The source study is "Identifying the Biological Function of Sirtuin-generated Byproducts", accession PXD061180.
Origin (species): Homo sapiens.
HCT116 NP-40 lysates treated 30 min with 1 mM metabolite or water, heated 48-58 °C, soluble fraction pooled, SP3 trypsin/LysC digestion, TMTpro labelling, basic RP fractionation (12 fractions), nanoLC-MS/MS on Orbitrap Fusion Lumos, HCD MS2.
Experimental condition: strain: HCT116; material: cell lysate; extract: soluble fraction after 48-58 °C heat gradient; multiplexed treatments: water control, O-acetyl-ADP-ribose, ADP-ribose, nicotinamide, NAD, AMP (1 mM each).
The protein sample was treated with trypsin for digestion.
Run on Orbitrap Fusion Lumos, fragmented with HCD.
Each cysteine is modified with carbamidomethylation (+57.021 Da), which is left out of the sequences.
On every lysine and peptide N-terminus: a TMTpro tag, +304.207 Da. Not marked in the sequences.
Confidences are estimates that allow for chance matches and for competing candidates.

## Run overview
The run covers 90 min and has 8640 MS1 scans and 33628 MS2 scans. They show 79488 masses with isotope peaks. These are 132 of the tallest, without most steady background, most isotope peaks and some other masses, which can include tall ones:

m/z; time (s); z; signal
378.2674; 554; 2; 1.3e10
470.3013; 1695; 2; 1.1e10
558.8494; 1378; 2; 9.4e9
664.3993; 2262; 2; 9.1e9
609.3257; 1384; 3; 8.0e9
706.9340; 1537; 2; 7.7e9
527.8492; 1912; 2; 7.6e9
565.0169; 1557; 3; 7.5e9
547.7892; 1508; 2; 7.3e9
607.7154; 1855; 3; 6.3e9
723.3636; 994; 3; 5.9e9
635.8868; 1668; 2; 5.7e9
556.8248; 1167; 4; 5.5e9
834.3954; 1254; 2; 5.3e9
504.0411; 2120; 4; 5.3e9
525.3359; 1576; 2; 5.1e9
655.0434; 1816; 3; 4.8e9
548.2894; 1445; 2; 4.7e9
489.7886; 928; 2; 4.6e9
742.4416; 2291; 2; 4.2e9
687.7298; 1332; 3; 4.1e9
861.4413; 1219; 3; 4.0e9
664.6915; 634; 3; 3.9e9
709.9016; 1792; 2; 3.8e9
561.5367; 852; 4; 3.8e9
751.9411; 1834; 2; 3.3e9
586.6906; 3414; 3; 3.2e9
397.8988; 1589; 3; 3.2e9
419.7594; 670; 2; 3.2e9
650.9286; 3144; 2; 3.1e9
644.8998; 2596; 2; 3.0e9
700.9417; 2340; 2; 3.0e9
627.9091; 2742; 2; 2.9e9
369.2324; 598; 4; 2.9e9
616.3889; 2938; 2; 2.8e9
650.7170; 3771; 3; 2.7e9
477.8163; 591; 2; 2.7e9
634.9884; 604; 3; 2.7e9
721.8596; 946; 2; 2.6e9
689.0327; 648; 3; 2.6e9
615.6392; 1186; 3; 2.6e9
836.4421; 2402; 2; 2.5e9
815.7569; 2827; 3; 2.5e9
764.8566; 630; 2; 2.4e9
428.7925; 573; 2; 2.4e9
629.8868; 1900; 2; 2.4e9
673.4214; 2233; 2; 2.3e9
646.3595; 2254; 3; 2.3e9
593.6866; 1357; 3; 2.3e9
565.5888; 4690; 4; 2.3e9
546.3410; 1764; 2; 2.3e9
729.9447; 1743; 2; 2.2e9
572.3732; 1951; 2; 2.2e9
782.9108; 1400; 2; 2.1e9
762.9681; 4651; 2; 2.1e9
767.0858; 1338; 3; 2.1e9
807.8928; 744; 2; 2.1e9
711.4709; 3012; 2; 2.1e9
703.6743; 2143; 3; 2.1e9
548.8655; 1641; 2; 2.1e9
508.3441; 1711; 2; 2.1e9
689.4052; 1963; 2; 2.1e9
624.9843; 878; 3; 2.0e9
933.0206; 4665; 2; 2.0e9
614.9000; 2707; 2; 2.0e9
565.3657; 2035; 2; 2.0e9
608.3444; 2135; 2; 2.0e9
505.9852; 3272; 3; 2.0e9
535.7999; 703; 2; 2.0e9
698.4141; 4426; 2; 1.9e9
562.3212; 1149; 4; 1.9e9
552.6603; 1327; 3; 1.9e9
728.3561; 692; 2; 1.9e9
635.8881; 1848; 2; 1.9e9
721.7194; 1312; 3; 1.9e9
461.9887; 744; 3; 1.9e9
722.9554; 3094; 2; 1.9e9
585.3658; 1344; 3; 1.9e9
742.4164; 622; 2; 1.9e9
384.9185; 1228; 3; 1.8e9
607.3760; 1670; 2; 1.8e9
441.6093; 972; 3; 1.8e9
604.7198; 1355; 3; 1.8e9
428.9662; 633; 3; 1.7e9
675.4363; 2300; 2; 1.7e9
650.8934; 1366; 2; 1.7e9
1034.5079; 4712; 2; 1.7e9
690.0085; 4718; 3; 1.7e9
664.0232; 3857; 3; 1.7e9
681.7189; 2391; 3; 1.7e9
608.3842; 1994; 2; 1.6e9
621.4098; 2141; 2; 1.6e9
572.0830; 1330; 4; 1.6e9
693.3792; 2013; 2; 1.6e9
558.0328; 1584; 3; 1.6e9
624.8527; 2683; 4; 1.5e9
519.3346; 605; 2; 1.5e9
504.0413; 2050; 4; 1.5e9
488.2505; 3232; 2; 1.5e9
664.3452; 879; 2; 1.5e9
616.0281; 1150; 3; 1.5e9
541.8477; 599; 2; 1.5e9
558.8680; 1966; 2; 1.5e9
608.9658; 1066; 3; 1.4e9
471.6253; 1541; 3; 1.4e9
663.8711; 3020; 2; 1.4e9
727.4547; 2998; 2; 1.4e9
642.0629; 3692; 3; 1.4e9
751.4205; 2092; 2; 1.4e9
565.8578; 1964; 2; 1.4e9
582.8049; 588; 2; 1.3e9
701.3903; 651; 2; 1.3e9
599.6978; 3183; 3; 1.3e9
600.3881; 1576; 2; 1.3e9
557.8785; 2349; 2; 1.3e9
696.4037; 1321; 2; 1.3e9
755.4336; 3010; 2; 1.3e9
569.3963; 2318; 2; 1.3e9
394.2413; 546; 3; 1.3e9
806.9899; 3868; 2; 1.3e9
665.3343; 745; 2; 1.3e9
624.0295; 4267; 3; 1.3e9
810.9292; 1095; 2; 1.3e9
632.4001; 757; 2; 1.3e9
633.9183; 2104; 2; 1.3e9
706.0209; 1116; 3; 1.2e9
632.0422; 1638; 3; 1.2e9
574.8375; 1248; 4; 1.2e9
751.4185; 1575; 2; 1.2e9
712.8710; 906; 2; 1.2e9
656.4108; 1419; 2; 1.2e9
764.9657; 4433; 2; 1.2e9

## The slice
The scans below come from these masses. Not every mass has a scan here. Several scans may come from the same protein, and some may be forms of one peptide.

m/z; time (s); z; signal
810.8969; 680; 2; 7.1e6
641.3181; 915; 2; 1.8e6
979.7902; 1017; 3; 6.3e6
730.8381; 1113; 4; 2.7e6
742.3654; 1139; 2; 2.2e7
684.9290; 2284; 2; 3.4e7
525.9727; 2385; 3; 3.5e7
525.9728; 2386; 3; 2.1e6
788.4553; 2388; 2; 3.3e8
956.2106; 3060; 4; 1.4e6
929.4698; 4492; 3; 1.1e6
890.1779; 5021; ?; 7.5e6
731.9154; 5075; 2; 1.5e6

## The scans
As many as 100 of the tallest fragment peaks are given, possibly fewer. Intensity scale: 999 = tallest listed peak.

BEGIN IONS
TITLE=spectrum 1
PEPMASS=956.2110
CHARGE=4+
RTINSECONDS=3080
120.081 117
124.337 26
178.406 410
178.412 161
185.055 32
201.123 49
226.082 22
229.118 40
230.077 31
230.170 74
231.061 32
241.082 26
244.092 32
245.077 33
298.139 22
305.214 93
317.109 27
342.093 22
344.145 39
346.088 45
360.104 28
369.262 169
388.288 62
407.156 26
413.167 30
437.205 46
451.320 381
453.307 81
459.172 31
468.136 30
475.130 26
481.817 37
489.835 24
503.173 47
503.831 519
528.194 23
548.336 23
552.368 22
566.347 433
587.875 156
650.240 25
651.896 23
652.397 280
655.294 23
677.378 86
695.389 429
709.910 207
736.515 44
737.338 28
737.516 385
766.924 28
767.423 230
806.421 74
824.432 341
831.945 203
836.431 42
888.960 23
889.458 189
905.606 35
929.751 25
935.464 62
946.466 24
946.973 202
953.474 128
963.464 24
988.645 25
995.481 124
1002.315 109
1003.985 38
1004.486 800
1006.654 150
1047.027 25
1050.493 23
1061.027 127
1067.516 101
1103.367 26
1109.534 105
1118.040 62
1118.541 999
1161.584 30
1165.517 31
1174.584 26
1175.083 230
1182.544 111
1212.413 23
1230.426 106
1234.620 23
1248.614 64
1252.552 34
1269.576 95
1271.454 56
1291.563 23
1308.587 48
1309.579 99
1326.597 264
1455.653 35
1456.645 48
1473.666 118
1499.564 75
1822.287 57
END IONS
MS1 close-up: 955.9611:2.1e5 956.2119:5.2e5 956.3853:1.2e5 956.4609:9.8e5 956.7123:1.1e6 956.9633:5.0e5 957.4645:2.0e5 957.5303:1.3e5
Assignment: KPATPAEDDEDDDIDLFGSDNEEEDK
Estimated confidence: confident
Protein: Elongation factor 1-delta (EEF1D, P29692)
Labelled peaks:
451.320: y1
566.347: y2
695.389: y3
824.432: y4
953.474: y5
1067.516: y6
1182.544: y7
1269.576: y8
1326.597: y9
1473.666: y10
737.338: y10++
737.516: b1
369.262: b1++
905.606: b3
453.307: b3++
1006.654: b4
503.831: b4++
587.875: b6++
652.397: b7++
709.910: b8++
767.423: b9++
831.945: b10++
889.458: b11++
946.973: b12++
1004.486: b13++
1061.027: b14++
1118.541: b15++
1175.083: b16++
1248.614: b17++
548.336: y2-H2O
677.378: y3-H2O
806.421: y4-H2O
935.464: y5-H2O
1050.493: y6-NH3
1165.517: y7-NH3
1252.552: y8-NH3
1308.587: y9-H2O
1309.579: y9-NH3
655.294: y9-NH3++
1455.653: y10-H2O
1456.645: y10-NH3
988.645: b4-H2O
995.481: b13-H2O++
1109.534: b15-H2O++
201.123: int. DI-CO
226.082: int. NE-H2O
229.118: int. DI
230.077: int. DN
231.061: int. DD
244.092: int. NE
245.077: int. ED
298.139: int. PAE
317.109: int. SDN
342.093: int. EDD-H2O
344.145: int. DDI
346.088: int. DDD
360.104: int. EDD
407.156: int. FGSD
413.167: int. PAED
459.172: int. DDDI
475.130: int. DDED
528.194: int. PAEDD
120.081: Imm-F
305.214: tag ion

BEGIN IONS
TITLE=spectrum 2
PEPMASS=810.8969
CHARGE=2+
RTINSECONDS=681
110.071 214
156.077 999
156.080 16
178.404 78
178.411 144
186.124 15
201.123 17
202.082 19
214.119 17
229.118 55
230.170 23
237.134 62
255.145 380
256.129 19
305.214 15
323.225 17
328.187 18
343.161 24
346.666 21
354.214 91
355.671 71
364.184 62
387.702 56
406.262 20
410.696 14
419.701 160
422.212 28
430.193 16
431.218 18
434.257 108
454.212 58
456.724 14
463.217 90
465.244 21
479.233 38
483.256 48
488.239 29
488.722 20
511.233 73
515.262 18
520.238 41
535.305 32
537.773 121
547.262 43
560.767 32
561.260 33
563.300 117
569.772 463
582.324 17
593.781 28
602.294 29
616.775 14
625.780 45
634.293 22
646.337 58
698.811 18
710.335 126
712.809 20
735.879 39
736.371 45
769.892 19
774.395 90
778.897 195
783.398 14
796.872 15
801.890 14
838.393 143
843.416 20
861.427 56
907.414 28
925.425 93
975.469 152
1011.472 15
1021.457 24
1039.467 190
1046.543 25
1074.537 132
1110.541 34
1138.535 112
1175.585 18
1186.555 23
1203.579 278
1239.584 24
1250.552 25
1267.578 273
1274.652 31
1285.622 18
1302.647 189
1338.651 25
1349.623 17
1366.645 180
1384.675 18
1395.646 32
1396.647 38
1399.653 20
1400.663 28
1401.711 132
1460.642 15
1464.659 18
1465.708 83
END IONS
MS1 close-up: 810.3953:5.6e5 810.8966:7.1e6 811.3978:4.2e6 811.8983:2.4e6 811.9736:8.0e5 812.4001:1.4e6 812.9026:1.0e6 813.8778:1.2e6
Assignment: EEM[Oxidation]QSNVEVVH
Estimated confidence: confident
Protein: Protein NDRG1 (NDRG1, Q92597)
Labelled peaks:
156.077: y1
255.145: y2
354.214: y3
483.256: y4
582.324: y5
783.398: y7
434.257: b1
563.300: b2
710.335: b3
838.393: b4
925.425: b5
1039.467: b6
1138.535: b7
1267.578: b8
1366.645: b9
1465.708: b10
237.134: y2-H2O
465.244: y4-H2O
646.337: b3-CH4SO
774.395: b4-CH4SO
861.427: b5-CH4SO
907.414: b5-H2O
975.469: b6-CH4SO
1021.457: b6-H2O
1074.537: b7-CH4SO
1203.579: b8-CH4SO
1250.552: b8-NH3
1302.647: b9-CH4SO
1349.623: b9-NH3
1401.711: b10-CH4SO
406.262: a1
535.305: a2
1011.472: a6
1110.541: a7
1239.584: a8
1338.651: a9
778.897: precursor-CH4SO++
801.890: precursor-H2O++
186.124: int. NV-CO
201.123: int. VE-CO
202.082: int. SN
214.119: int. NV
229.118: int. VE
328.187: int. VEV
343.161: int. NVE
430.193: int. SNVE
110.071: Imm-H
305.214: tag ion

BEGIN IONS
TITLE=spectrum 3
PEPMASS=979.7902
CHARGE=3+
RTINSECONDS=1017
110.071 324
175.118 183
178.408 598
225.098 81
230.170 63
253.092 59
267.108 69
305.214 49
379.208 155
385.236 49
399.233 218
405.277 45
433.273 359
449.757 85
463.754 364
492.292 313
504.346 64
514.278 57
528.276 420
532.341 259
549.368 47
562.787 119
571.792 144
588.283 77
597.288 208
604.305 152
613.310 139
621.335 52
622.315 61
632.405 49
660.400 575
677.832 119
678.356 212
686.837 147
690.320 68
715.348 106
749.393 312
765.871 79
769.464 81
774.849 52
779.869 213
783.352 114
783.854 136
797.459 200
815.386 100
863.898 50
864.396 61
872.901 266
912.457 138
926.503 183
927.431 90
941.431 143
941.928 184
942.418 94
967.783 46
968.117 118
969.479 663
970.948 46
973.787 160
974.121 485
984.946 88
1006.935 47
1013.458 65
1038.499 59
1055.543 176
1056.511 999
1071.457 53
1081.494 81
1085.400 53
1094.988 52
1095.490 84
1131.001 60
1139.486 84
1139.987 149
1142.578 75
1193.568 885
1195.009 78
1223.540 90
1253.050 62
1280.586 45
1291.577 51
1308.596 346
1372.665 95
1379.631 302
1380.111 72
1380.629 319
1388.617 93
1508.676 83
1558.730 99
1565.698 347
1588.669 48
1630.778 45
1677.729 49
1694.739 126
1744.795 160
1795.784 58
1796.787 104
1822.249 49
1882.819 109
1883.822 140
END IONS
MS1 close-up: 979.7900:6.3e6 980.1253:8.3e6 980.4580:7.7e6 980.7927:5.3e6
Assignment: QVQHEESTEGEADHSGYAGELGFR
Estimated confidence: confident
Protein: Ubiquitin recognition factor in ER-associated degradation protein 1 (UFD1, Q92890)
Labelled peaks:
175.118: y1
379.208: y3
492.292: y4
621.335: y5
678.356: y6
749.393: y7
912.457: y8
969.479: y9
1056.511: y10
1193.568: y11
597.288: y11++
1308.596: y12
1379.631: y13
690.320: y13++
1508.676: y14
1565.698: y15
783.352: y15++
1694.739: y16
1795.784: y17
1882.819: y18
1139.486: y21++
1253.050: y23++
433.273: b1
532.341: b2
660.400: b3
797.459: b4
399.233: b4++
926.503: b5
463.754: b5++
1055.543: b6
528.276: b6++
1142.578: b7
571.792: b7++
622.315: b8++
1372.665: b9
686.837: b9++
715.348: b10++
1558.730: b11
779.869: b11++
815.386: b12++
1744.795: b13
872.901: b13++
941.431: b14++
984.946: b15++
1013.458: b16++
1094.988: b17++
1223.540: b20++
604.305: y5-NH3
588.283: y11-H2O++
1291.577: y12-NH3
1195.009: y22-NH3++
562.787: b7-H2O++
613.310: b8-H2O++
677.832: b9-H2O++
863.898: b13-H2O++
864.396: b13-NH3++
405.277: a1
504.346: a2
632.405: a3
769.464: a4
973.787: precursor-H2O+++
974.121: precursor-NH3+++
225.098: int. HS
253.092: int. DH
267.108: int. HE
110.071: Imm-H
305.214: tag ion
783.854: y15++ isotope
941.928: b14++ isotope
1095.490: b17++ isotope
1139.987: y21++ isotope
1380.629: y13 isotope
1796.787: y17 isotope
1883.822: y18 isotope

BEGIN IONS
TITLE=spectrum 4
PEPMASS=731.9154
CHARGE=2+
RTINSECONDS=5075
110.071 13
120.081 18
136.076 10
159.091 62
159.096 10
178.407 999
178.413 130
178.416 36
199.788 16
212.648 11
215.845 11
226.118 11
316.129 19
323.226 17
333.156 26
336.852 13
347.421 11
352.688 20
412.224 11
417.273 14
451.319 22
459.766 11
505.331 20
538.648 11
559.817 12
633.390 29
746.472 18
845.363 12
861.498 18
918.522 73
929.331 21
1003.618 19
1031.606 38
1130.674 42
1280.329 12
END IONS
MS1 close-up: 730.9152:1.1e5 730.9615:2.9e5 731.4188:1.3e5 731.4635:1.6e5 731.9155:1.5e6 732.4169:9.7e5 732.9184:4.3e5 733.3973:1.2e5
Assignment: SIQLDGLVWGA
Estimated confidence: confident
Protein: Elongation factor 1-delta (EEF1D, P29692)
Labelled peaks:
333.156: y3
505.331: b2
633.390: b3
746.472: b4
861.498: b5
918.522: b6
1031.606: b7
1130.674: b8
1003.618: a7
159.091: Imm-W

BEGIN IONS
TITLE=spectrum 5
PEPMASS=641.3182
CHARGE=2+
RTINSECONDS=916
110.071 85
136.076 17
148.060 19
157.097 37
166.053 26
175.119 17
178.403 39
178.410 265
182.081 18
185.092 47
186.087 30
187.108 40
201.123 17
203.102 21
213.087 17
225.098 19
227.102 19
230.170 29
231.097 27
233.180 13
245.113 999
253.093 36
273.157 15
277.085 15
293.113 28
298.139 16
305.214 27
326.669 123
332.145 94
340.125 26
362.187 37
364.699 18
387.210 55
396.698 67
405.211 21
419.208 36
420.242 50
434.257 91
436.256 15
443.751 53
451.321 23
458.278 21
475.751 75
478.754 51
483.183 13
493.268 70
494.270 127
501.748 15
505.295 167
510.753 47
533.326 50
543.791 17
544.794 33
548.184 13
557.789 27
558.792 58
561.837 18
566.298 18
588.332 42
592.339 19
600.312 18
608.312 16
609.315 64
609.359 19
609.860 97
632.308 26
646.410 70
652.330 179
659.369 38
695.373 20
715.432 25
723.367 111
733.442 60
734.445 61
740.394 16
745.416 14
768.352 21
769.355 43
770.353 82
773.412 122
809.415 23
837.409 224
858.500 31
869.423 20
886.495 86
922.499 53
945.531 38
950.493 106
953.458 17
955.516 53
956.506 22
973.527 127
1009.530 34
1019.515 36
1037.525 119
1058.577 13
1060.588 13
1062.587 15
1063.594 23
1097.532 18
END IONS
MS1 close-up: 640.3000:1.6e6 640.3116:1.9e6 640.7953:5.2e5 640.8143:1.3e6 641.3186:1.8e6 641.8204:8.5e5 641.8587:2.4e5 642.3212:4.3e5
Assignment: EAM[Oxidation]ANLSPE
Estimated confidence: confident
Protein: Non-lysosomal glucosylceramidase (GBA2, Q9HCG7)
Labelled peaks:
148.060: y1
245.113: y2
332.145: y3
434.257: b1
505.295: b2
652.330: b3
723.367: b4
837.409: b5
950.493: b6
1037.525: b7
227.102: y2-H2O
588.332: b3-CH4SO
659.369: b4-CH4SO
773.412: b5-CH4SO
886.495: b6-CH4SO
973.527: b7-CH4SO
1019.515: b7-H2O
695.373: a4
809.415: a5
922.499: a6
1009.530: a7
632.308: precursor-H2O++
305.214: tag ion

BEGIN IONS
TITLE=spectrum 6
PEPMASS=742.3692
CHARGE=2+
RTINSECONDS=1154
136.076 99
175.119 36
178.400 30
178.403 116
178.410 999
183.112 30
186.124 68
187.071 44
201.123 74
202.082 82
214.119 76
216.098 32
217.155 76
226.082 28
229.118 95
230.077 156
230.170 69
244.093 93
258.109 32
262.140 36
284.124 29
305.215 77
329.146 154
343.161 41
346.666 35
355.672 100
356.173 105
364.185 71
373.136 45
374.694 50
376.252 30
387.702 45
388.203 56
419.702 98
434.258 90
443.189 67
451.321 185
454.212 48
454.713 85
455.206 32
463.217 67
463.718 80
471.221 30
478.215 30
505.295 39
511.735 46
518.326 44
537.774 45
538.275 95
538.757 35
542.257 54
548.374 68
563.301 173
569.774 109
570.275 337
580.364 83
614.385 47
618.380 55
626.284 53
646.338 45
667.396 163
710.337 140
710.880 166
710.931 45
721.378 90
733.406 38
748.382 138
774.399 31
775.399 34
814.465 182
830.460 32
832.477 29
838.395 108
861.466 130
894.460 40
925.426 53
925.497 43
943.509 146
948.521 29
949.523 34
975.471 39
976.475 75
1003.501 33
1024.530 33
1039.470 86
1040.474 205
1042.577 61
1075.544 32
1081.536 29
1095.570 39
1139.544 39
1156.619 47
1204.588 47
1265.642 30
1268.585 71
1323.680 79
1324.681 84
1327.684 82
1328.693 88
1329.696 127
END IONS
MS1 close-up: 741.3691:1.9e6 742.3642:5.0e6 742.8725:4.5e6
Relative to scan 2, this peptide measures about 137.06 Da lighter. The peaks in common include scan 2's b1, b2, b3, b4, b5 and b6. Shifted by that mass: scan 2's y3 to 217.155 (y2 here), y7 to 646.338 (y6 here).
Assignment: EEM[Oxidation]QSNVEVV
Estimated confidence: leaning
Protein: Protein NDRG1 (NDRG1, Q92597), if the peptide is right
Labelled peaks:
217.155: y2
646.338: y6
774.399: y7
434.258: b1
563.301: b2
710.337: b3
838.395: b4
925.426: b5
1039.470: b6
975.471: b6-CH4SO
305.215: tag ion

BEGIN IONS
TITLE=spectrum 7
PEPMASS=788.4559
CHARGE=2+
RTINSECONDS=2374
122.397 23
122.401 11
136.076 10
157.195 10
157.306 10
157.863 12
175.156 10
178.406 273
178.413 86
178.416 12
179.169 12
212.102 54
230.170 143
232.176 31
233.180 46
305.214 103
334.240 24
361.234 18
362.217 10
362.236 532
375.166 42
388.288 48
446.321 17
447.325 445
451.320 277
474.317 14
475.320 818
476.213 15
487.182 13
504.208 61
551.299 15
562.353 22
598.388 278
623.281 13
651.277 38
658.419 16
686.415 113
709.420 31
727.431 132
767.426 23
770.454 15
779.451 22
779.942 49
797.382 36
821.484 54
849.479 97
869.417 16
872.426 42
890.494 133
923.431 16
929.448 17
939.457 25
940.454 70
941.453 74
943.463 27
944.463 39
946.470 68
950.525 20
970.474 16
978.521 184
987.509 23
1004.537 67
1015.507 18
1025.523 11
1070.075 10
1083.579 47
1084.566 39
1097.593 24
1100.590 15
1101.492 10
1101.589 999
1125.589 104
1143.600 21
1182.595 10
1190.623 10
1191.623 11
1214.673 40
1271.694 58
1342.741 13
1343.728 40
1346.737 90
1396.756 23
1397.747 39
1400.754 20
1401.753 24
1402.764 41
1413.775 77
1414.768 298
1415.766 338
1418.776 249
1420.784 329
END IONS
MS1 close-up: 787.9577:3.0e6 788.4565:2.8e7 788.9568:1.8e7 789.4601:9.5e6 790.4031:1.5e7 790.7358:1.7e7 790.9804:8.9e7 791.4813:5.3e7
Assignment: GIPNYEFK
Estimated confidence: confident
Protein: Ubiquitin recognition factor in ER-associated degradation protein 1 (UFD1, Q92890)
Labelled peaks:
451.320: y1
598.388: y2
727.431: y3
890.494: y4
1004.537: y5
1101.589: y6
551.299: y6++
1214.673: y7
362.236: b1
475.320: b2
686.415: b4
849.479: b5
978.521: b6
1125.589: b7
709.420: y3-H2O
987.509: y5-NH3
1083.579: y6-H2O
1084.566: y6-NH3
334.240: a1
447.325: a2
658.419: a4
821.484: a5
950.525: a6
1097.593: a7
779.451: precursor-H2O++
779.942: precursor-NH3++
212.102: int. PN
375.166: int. PNY
504.208: int. PNYE
651.277: int. PNYEF
136.076: Imm-Y
305.214: tag ion

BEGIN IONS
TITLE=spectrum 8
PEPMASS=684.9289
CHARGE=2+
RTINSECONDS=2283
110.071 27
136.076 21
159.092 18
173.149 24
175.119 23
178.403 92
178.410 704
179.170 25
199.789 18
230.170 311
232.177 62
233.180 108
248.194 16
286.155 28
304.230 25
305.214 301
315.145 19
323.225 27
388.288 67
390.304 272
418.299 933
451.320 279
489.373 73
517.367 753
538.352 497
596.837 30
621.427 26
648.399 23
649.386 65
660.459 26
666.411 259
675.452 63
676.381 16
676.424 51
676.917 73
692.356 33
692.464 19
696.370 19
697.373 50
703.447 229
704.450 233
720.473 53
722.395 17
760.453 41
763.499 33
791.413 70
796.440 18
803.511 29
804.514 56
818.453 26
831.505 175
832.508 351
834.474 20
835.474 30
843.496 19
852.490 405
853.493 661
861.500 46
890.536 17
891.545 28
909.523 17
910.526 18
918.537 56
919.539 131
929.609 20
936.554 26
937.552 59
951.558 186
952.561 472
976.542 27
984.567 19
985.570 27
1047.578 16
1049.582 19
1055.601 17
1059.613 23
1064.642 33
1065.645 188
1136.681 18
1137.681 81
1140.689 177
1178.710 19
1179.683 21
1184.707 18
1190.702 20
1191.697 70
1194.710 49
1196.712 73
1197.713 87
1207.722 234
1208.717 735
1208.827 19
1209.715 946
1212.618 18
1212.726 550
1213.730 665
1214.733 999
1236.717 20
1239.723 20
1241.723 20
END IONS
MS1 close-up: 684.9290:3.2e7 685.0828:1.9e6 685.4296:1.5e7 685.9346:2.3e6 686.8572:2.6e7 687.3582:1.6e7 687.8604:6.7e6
Assignment: LVWGASK
Estimated confidence: confident
Protein: Elongation factor 1-delta (EEF1D, P29692)
Labelled peaks:
451.320: y1
538.352: y2
666.411: y4
852.490: y5
951.558: y6
418.299: b1
517.367: b2
703.447: b3
831.505: b5
918.537: b6
648.399: y4-H2O
649.386: y4-NH3
834.474: y5-H2O
390.304: a1
489.373: a2
675.452: a3
803.511: a5
890.536: a6
315.145: int. WGA
159.092: Imm-W
305.214: tag ion

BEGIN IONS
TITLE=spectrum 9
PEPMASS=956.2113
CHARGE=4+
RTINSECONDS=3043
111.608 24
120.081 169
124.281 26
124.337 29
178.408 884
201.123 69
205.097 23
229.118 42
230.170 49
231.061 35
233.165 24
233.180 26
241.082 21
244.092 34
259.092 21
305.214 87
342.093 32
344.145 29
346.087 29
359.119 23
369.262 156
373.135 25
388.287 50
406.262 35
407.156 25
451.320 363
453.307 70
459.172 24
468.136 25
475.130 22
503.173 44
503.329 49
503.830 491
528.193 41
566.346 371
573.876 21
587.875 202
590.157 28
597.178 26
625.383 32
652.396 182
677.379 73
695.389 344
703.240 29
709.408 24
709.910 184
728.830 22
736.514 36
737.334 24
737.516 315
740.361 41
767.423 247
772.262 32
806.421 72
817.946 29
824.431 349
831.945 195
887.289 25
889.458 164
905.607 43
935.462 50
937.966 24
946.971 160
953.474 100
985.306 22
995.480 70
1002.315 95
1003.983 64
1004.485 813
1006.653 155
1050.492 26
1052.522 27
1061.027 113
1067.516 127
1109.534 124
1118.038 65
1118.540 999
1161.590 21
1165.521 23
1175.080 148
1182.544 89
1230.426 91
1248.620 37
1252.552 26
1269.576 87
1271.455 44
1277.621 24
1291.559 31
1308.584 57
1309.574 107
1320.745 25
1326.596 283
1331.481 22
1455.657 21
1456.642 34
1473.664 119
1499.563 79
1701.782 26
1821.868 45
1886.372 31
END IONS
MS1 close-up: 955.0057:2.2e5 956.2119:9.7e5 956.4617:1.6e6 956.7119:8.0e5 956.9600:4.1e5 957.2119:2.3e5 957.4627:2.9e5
The same precursor as scan 1. Shared peaks include that scan's y4, y5, y6, y7, y8, y9, y10 and y10++.
Assignment: KPATPAEDDEDDDIDLFGSDNEEEDK
Estimated confidence: confident
Protein: Elongation factor 1-delta (EEF1D, P29692)
Labelled peaks:
451.320: y1
566.346: y2
695.389: y3
824.431: y4
953.474: y5
1067.516: y6
1182.544: y7
1269.576: y8
1326.596: y9
1473.664: y10
737.334: y10++
1701.782: y12
737.516: b1
369.262: b1++
905.607: b3
453.307: b3++
1006.653: b4
503.830: b4++
587.875: b6++
652.396: b7++
709.910: b8++
767.423: b9++
831.945: b10++
889.458: b11++
946.971: b12++
1004.485: b13++
1061.027: b14++
1118.540: b15++
1175.080: b16++
1248.620: b17++
677.379: y3-H2O
806.421: y4-H2O
935.462: y5-H2O
1050.492: y6-NH3
1165.521: y7-NH3
1252.552: y8-NH3
1308.584: y9-H2O
1309.574: y9-NH3
1455.657: y10-H2O
1456.642: y10-NH3
728.830: y10-NH3++
937.966: b12-H2O++
995.480: b13-H2O++
1052.522: b14-NH3++
1109.534: b15-H2O++
201.123: int. DI-CO
205.097: int. FG
229.118: int. DI
231.061: int. DD
241.082: int. EE-H2O
244.092: int. NE
259.092: int. EE
344.145: int. DDI
346.087: int. DDD
359.119: int. DNE
373.135: int. NEE
407.156: int. FGSD
459.172: int. DDDI
475.130: int. DDED
528.193: int. PAEDD
120.081: Imm-F
305.214: tag ion

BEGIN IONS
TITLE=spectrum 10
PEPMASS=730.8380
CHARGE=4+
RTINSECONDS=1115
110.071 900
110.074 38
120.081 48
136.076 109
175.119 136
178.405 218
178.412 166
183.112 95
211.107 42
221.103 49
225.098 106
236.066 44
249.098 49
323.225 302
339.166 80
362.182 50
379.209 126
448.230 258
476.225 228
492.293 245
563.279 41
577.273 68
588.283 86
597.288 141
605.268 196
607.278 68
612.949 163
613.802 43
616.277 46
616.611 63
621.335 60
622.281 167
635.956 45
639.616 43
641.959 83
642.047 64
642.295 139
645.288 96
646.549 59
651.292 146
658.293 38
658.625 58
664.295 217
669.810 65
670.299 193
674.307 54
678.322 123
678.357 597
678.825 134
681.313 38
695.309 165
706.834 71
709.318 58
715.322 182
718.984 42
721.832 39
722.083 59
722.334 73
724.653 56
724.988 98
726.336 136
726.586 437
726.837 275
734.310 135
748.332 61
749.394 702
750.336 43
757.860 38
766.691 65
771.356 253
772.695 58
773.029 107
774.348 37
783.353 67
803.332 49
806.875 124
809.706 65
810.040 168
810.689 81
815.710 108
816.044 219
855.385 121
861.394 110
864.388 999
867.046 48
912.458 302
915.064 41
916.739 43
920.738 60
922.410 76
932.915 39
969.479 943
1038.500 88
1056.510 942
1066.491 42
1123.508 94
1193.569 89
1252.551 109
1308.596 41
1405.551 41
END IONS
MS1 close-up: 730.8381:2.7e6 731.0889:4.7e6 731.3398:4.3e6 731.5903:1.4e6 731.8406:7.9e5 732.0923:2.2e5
Assignment: Q[Ammonia-loss]VQHEESTEGEADHSGYAGELGFR
Estimated confidence: doubtful
Lower-ranked matches: QVQ[Ammonia-loss]HEESTEGEADHSGYAGELGFR [doubtful]
Protein: Ubiquitin recognition factor in ER-associated degradation protein 1 (UFD1, Q92890), if the peptide is right
Labelled peaks for the first candidate:
175.119: y1
379.209: y3
492.293: y4
621.335: y5
678.357: y6
749.394: y7
912.458: y8
969.479: y9
1056.510: y10
1193.569: y11
597.288: y11++
1308.596: y12
783.353: y15++
563.279: b7++
613.802: b8++
678.322: b9++
706.834: b10++
771.356: b11++
806.875: b12++
864.388: b13++
932.915: b14++
622.281: b14+++
651.292: b15+++
670.299: b16+++
724.653: b17+++
748.332: b18+++
362.182: y3-NH3
588.283: y11-H2O++
681.313: y13-H2O++
774.348: y15-H2O++
669.810: b9-NH3++
855.385: b13-H2O++
726.336: precursor-H2O++++
726.586: precursor-NH3++++
225.098: int. HS
110.071: Imm-H
120.081: Imm-F
136.076: Imm-Y
678.825: b9++ isotope
724.988: b17+++ isotope
726.837: precursor-NH3++++ isotope

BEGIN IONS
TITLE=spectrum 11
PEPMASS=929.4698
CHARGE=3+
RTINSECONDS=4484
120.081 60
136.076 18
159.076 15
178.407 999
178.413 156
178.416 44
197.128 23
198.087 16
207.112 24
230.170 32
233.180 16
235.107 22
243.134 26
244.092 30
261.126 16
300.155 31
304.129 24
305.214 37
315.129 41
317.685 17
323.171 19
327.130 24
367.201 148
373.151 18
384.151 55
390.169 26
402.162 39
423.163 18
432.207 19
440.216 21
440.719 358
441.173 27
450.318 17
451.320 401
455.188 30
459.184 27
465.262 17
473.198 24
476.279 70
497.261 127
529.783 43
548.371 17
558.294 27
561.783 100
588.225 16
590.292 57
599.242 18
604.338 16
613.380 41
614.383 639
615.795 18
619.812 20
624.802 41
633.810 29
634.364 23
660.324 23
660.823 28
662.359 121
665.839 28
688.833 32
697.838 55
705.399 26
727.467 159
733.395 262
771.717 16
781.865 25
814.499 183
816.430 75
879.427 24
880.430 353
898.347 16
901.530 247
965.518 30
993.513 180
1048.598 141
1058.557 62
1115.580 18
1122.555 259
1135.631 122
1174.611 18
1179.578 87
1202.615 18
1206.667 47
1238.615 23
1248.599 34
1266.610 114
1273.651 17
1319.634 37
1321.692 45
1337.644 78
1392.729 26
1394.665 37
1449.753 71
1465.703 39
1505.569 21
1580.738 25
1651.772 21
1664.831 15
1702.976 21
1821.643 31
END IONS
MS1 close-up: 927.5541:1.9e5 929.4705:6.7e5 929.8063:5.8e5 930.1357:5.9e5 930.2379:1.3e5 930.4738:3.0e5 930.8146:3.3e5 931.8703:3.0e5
Assignment: GNWAM[Oxidation]LEGSAGADASFSSLYK
Estimated confidence: confident
Protein: tRNA (guanine-N(7)-)-methyltransferase non-catalytic subunit WDR4 (WDR4, P57081)
Labelled peaks:
451.320: y1
614.383: y2
727.467: y3
814.499: y4
901.530: y5
1048.598: y6
1135.631: y7
1206.667: y8
1321.692: y9
1392.729: y10
1449.753: y11
1664.831: y14
476.279: b2
662.359: b3
733.395: b4
880.430: b5
993.513: b6
1122.555: b7
1179.578: b8
1266.610: b9
1337.644: b10
1394.665: b11
1465.703: b12
1580.738: b13
1651.772: b14
816.430: b5-CH4SO
1058.557: b7-CH4SO
1115.580: b8-CH4SO
1202.615: b9-CH4SO
1248.599: b9-H2O
1273.651: b10-CH4SO
1319.634: b10-H2O
634.364: a3
705.399: a4
965.518: a6
1238.615: a9
159.076: int. SA
207.112: int. SF-CO
235.107: int. SF
243.134: int. LE
244.092: int. GAD
261.126: int. M[Oxidation]L
300.155: int. LEG
315.129: int. AGAD
390.169: int. M[Oxidation]LE
120.081: Imm-F
136.076: Imm-Y
305.214: tag ion

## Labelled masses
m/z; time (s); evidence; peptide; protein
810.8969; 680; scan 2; EEM[Oxidation]QSNVEVVH; NDRG1
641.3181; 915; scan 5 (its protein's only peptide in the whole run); EAM[Oxidation]ANLSPE; GBA2 (rests on one peptide)
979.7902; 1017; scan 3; QVQHEESTEGEADHSGYAGELGFR; UFD1
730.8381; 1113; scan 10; Q[Ammonia-loss]VQHEESTEGEADHSGYAGELGFR (only a guess); UFD1, if the peptide is right
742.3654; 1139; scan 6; EEM[Oxidation]QSNVEVV (uncertain); NDRG1, if the peptide is right
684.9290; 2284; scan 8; LVWGASK; EEF1D
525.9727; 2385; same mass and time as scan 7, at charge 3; GIPNYEFK; UFD1
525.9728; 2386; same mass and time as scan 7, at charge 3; GIPNYEFK; UFD1
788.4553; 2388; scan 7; GIPNYEFK; UFD1
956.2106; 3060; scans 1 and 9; KPATPAEDDEDDDIDLFGSDNEEEDK; EEF1D
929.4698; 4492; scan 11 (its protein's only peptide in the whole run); GNWAM[Oxidation]LEGSAGADASFSSLYK; WDR4 (rests on one peptide)
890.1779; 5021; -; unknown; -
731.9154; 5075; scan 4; SIQLDGLVWGA; EEF1D

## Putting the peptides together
- Scans 1, 4, 8 and 9: 3 peptides of Elongation factor 1-delta (EEF1D, P29692). These scans cover residues 144-169 and 220-232 of its 281 residues.
- Scans 3 and 7: 2 peptides of Ubiquitin recognition factor in ER-associated degradation protein 1 (UFD1, Q92890). These scans cover residues 203-226 and 257-264 of its 307 residues. Scan 10 may belong here too.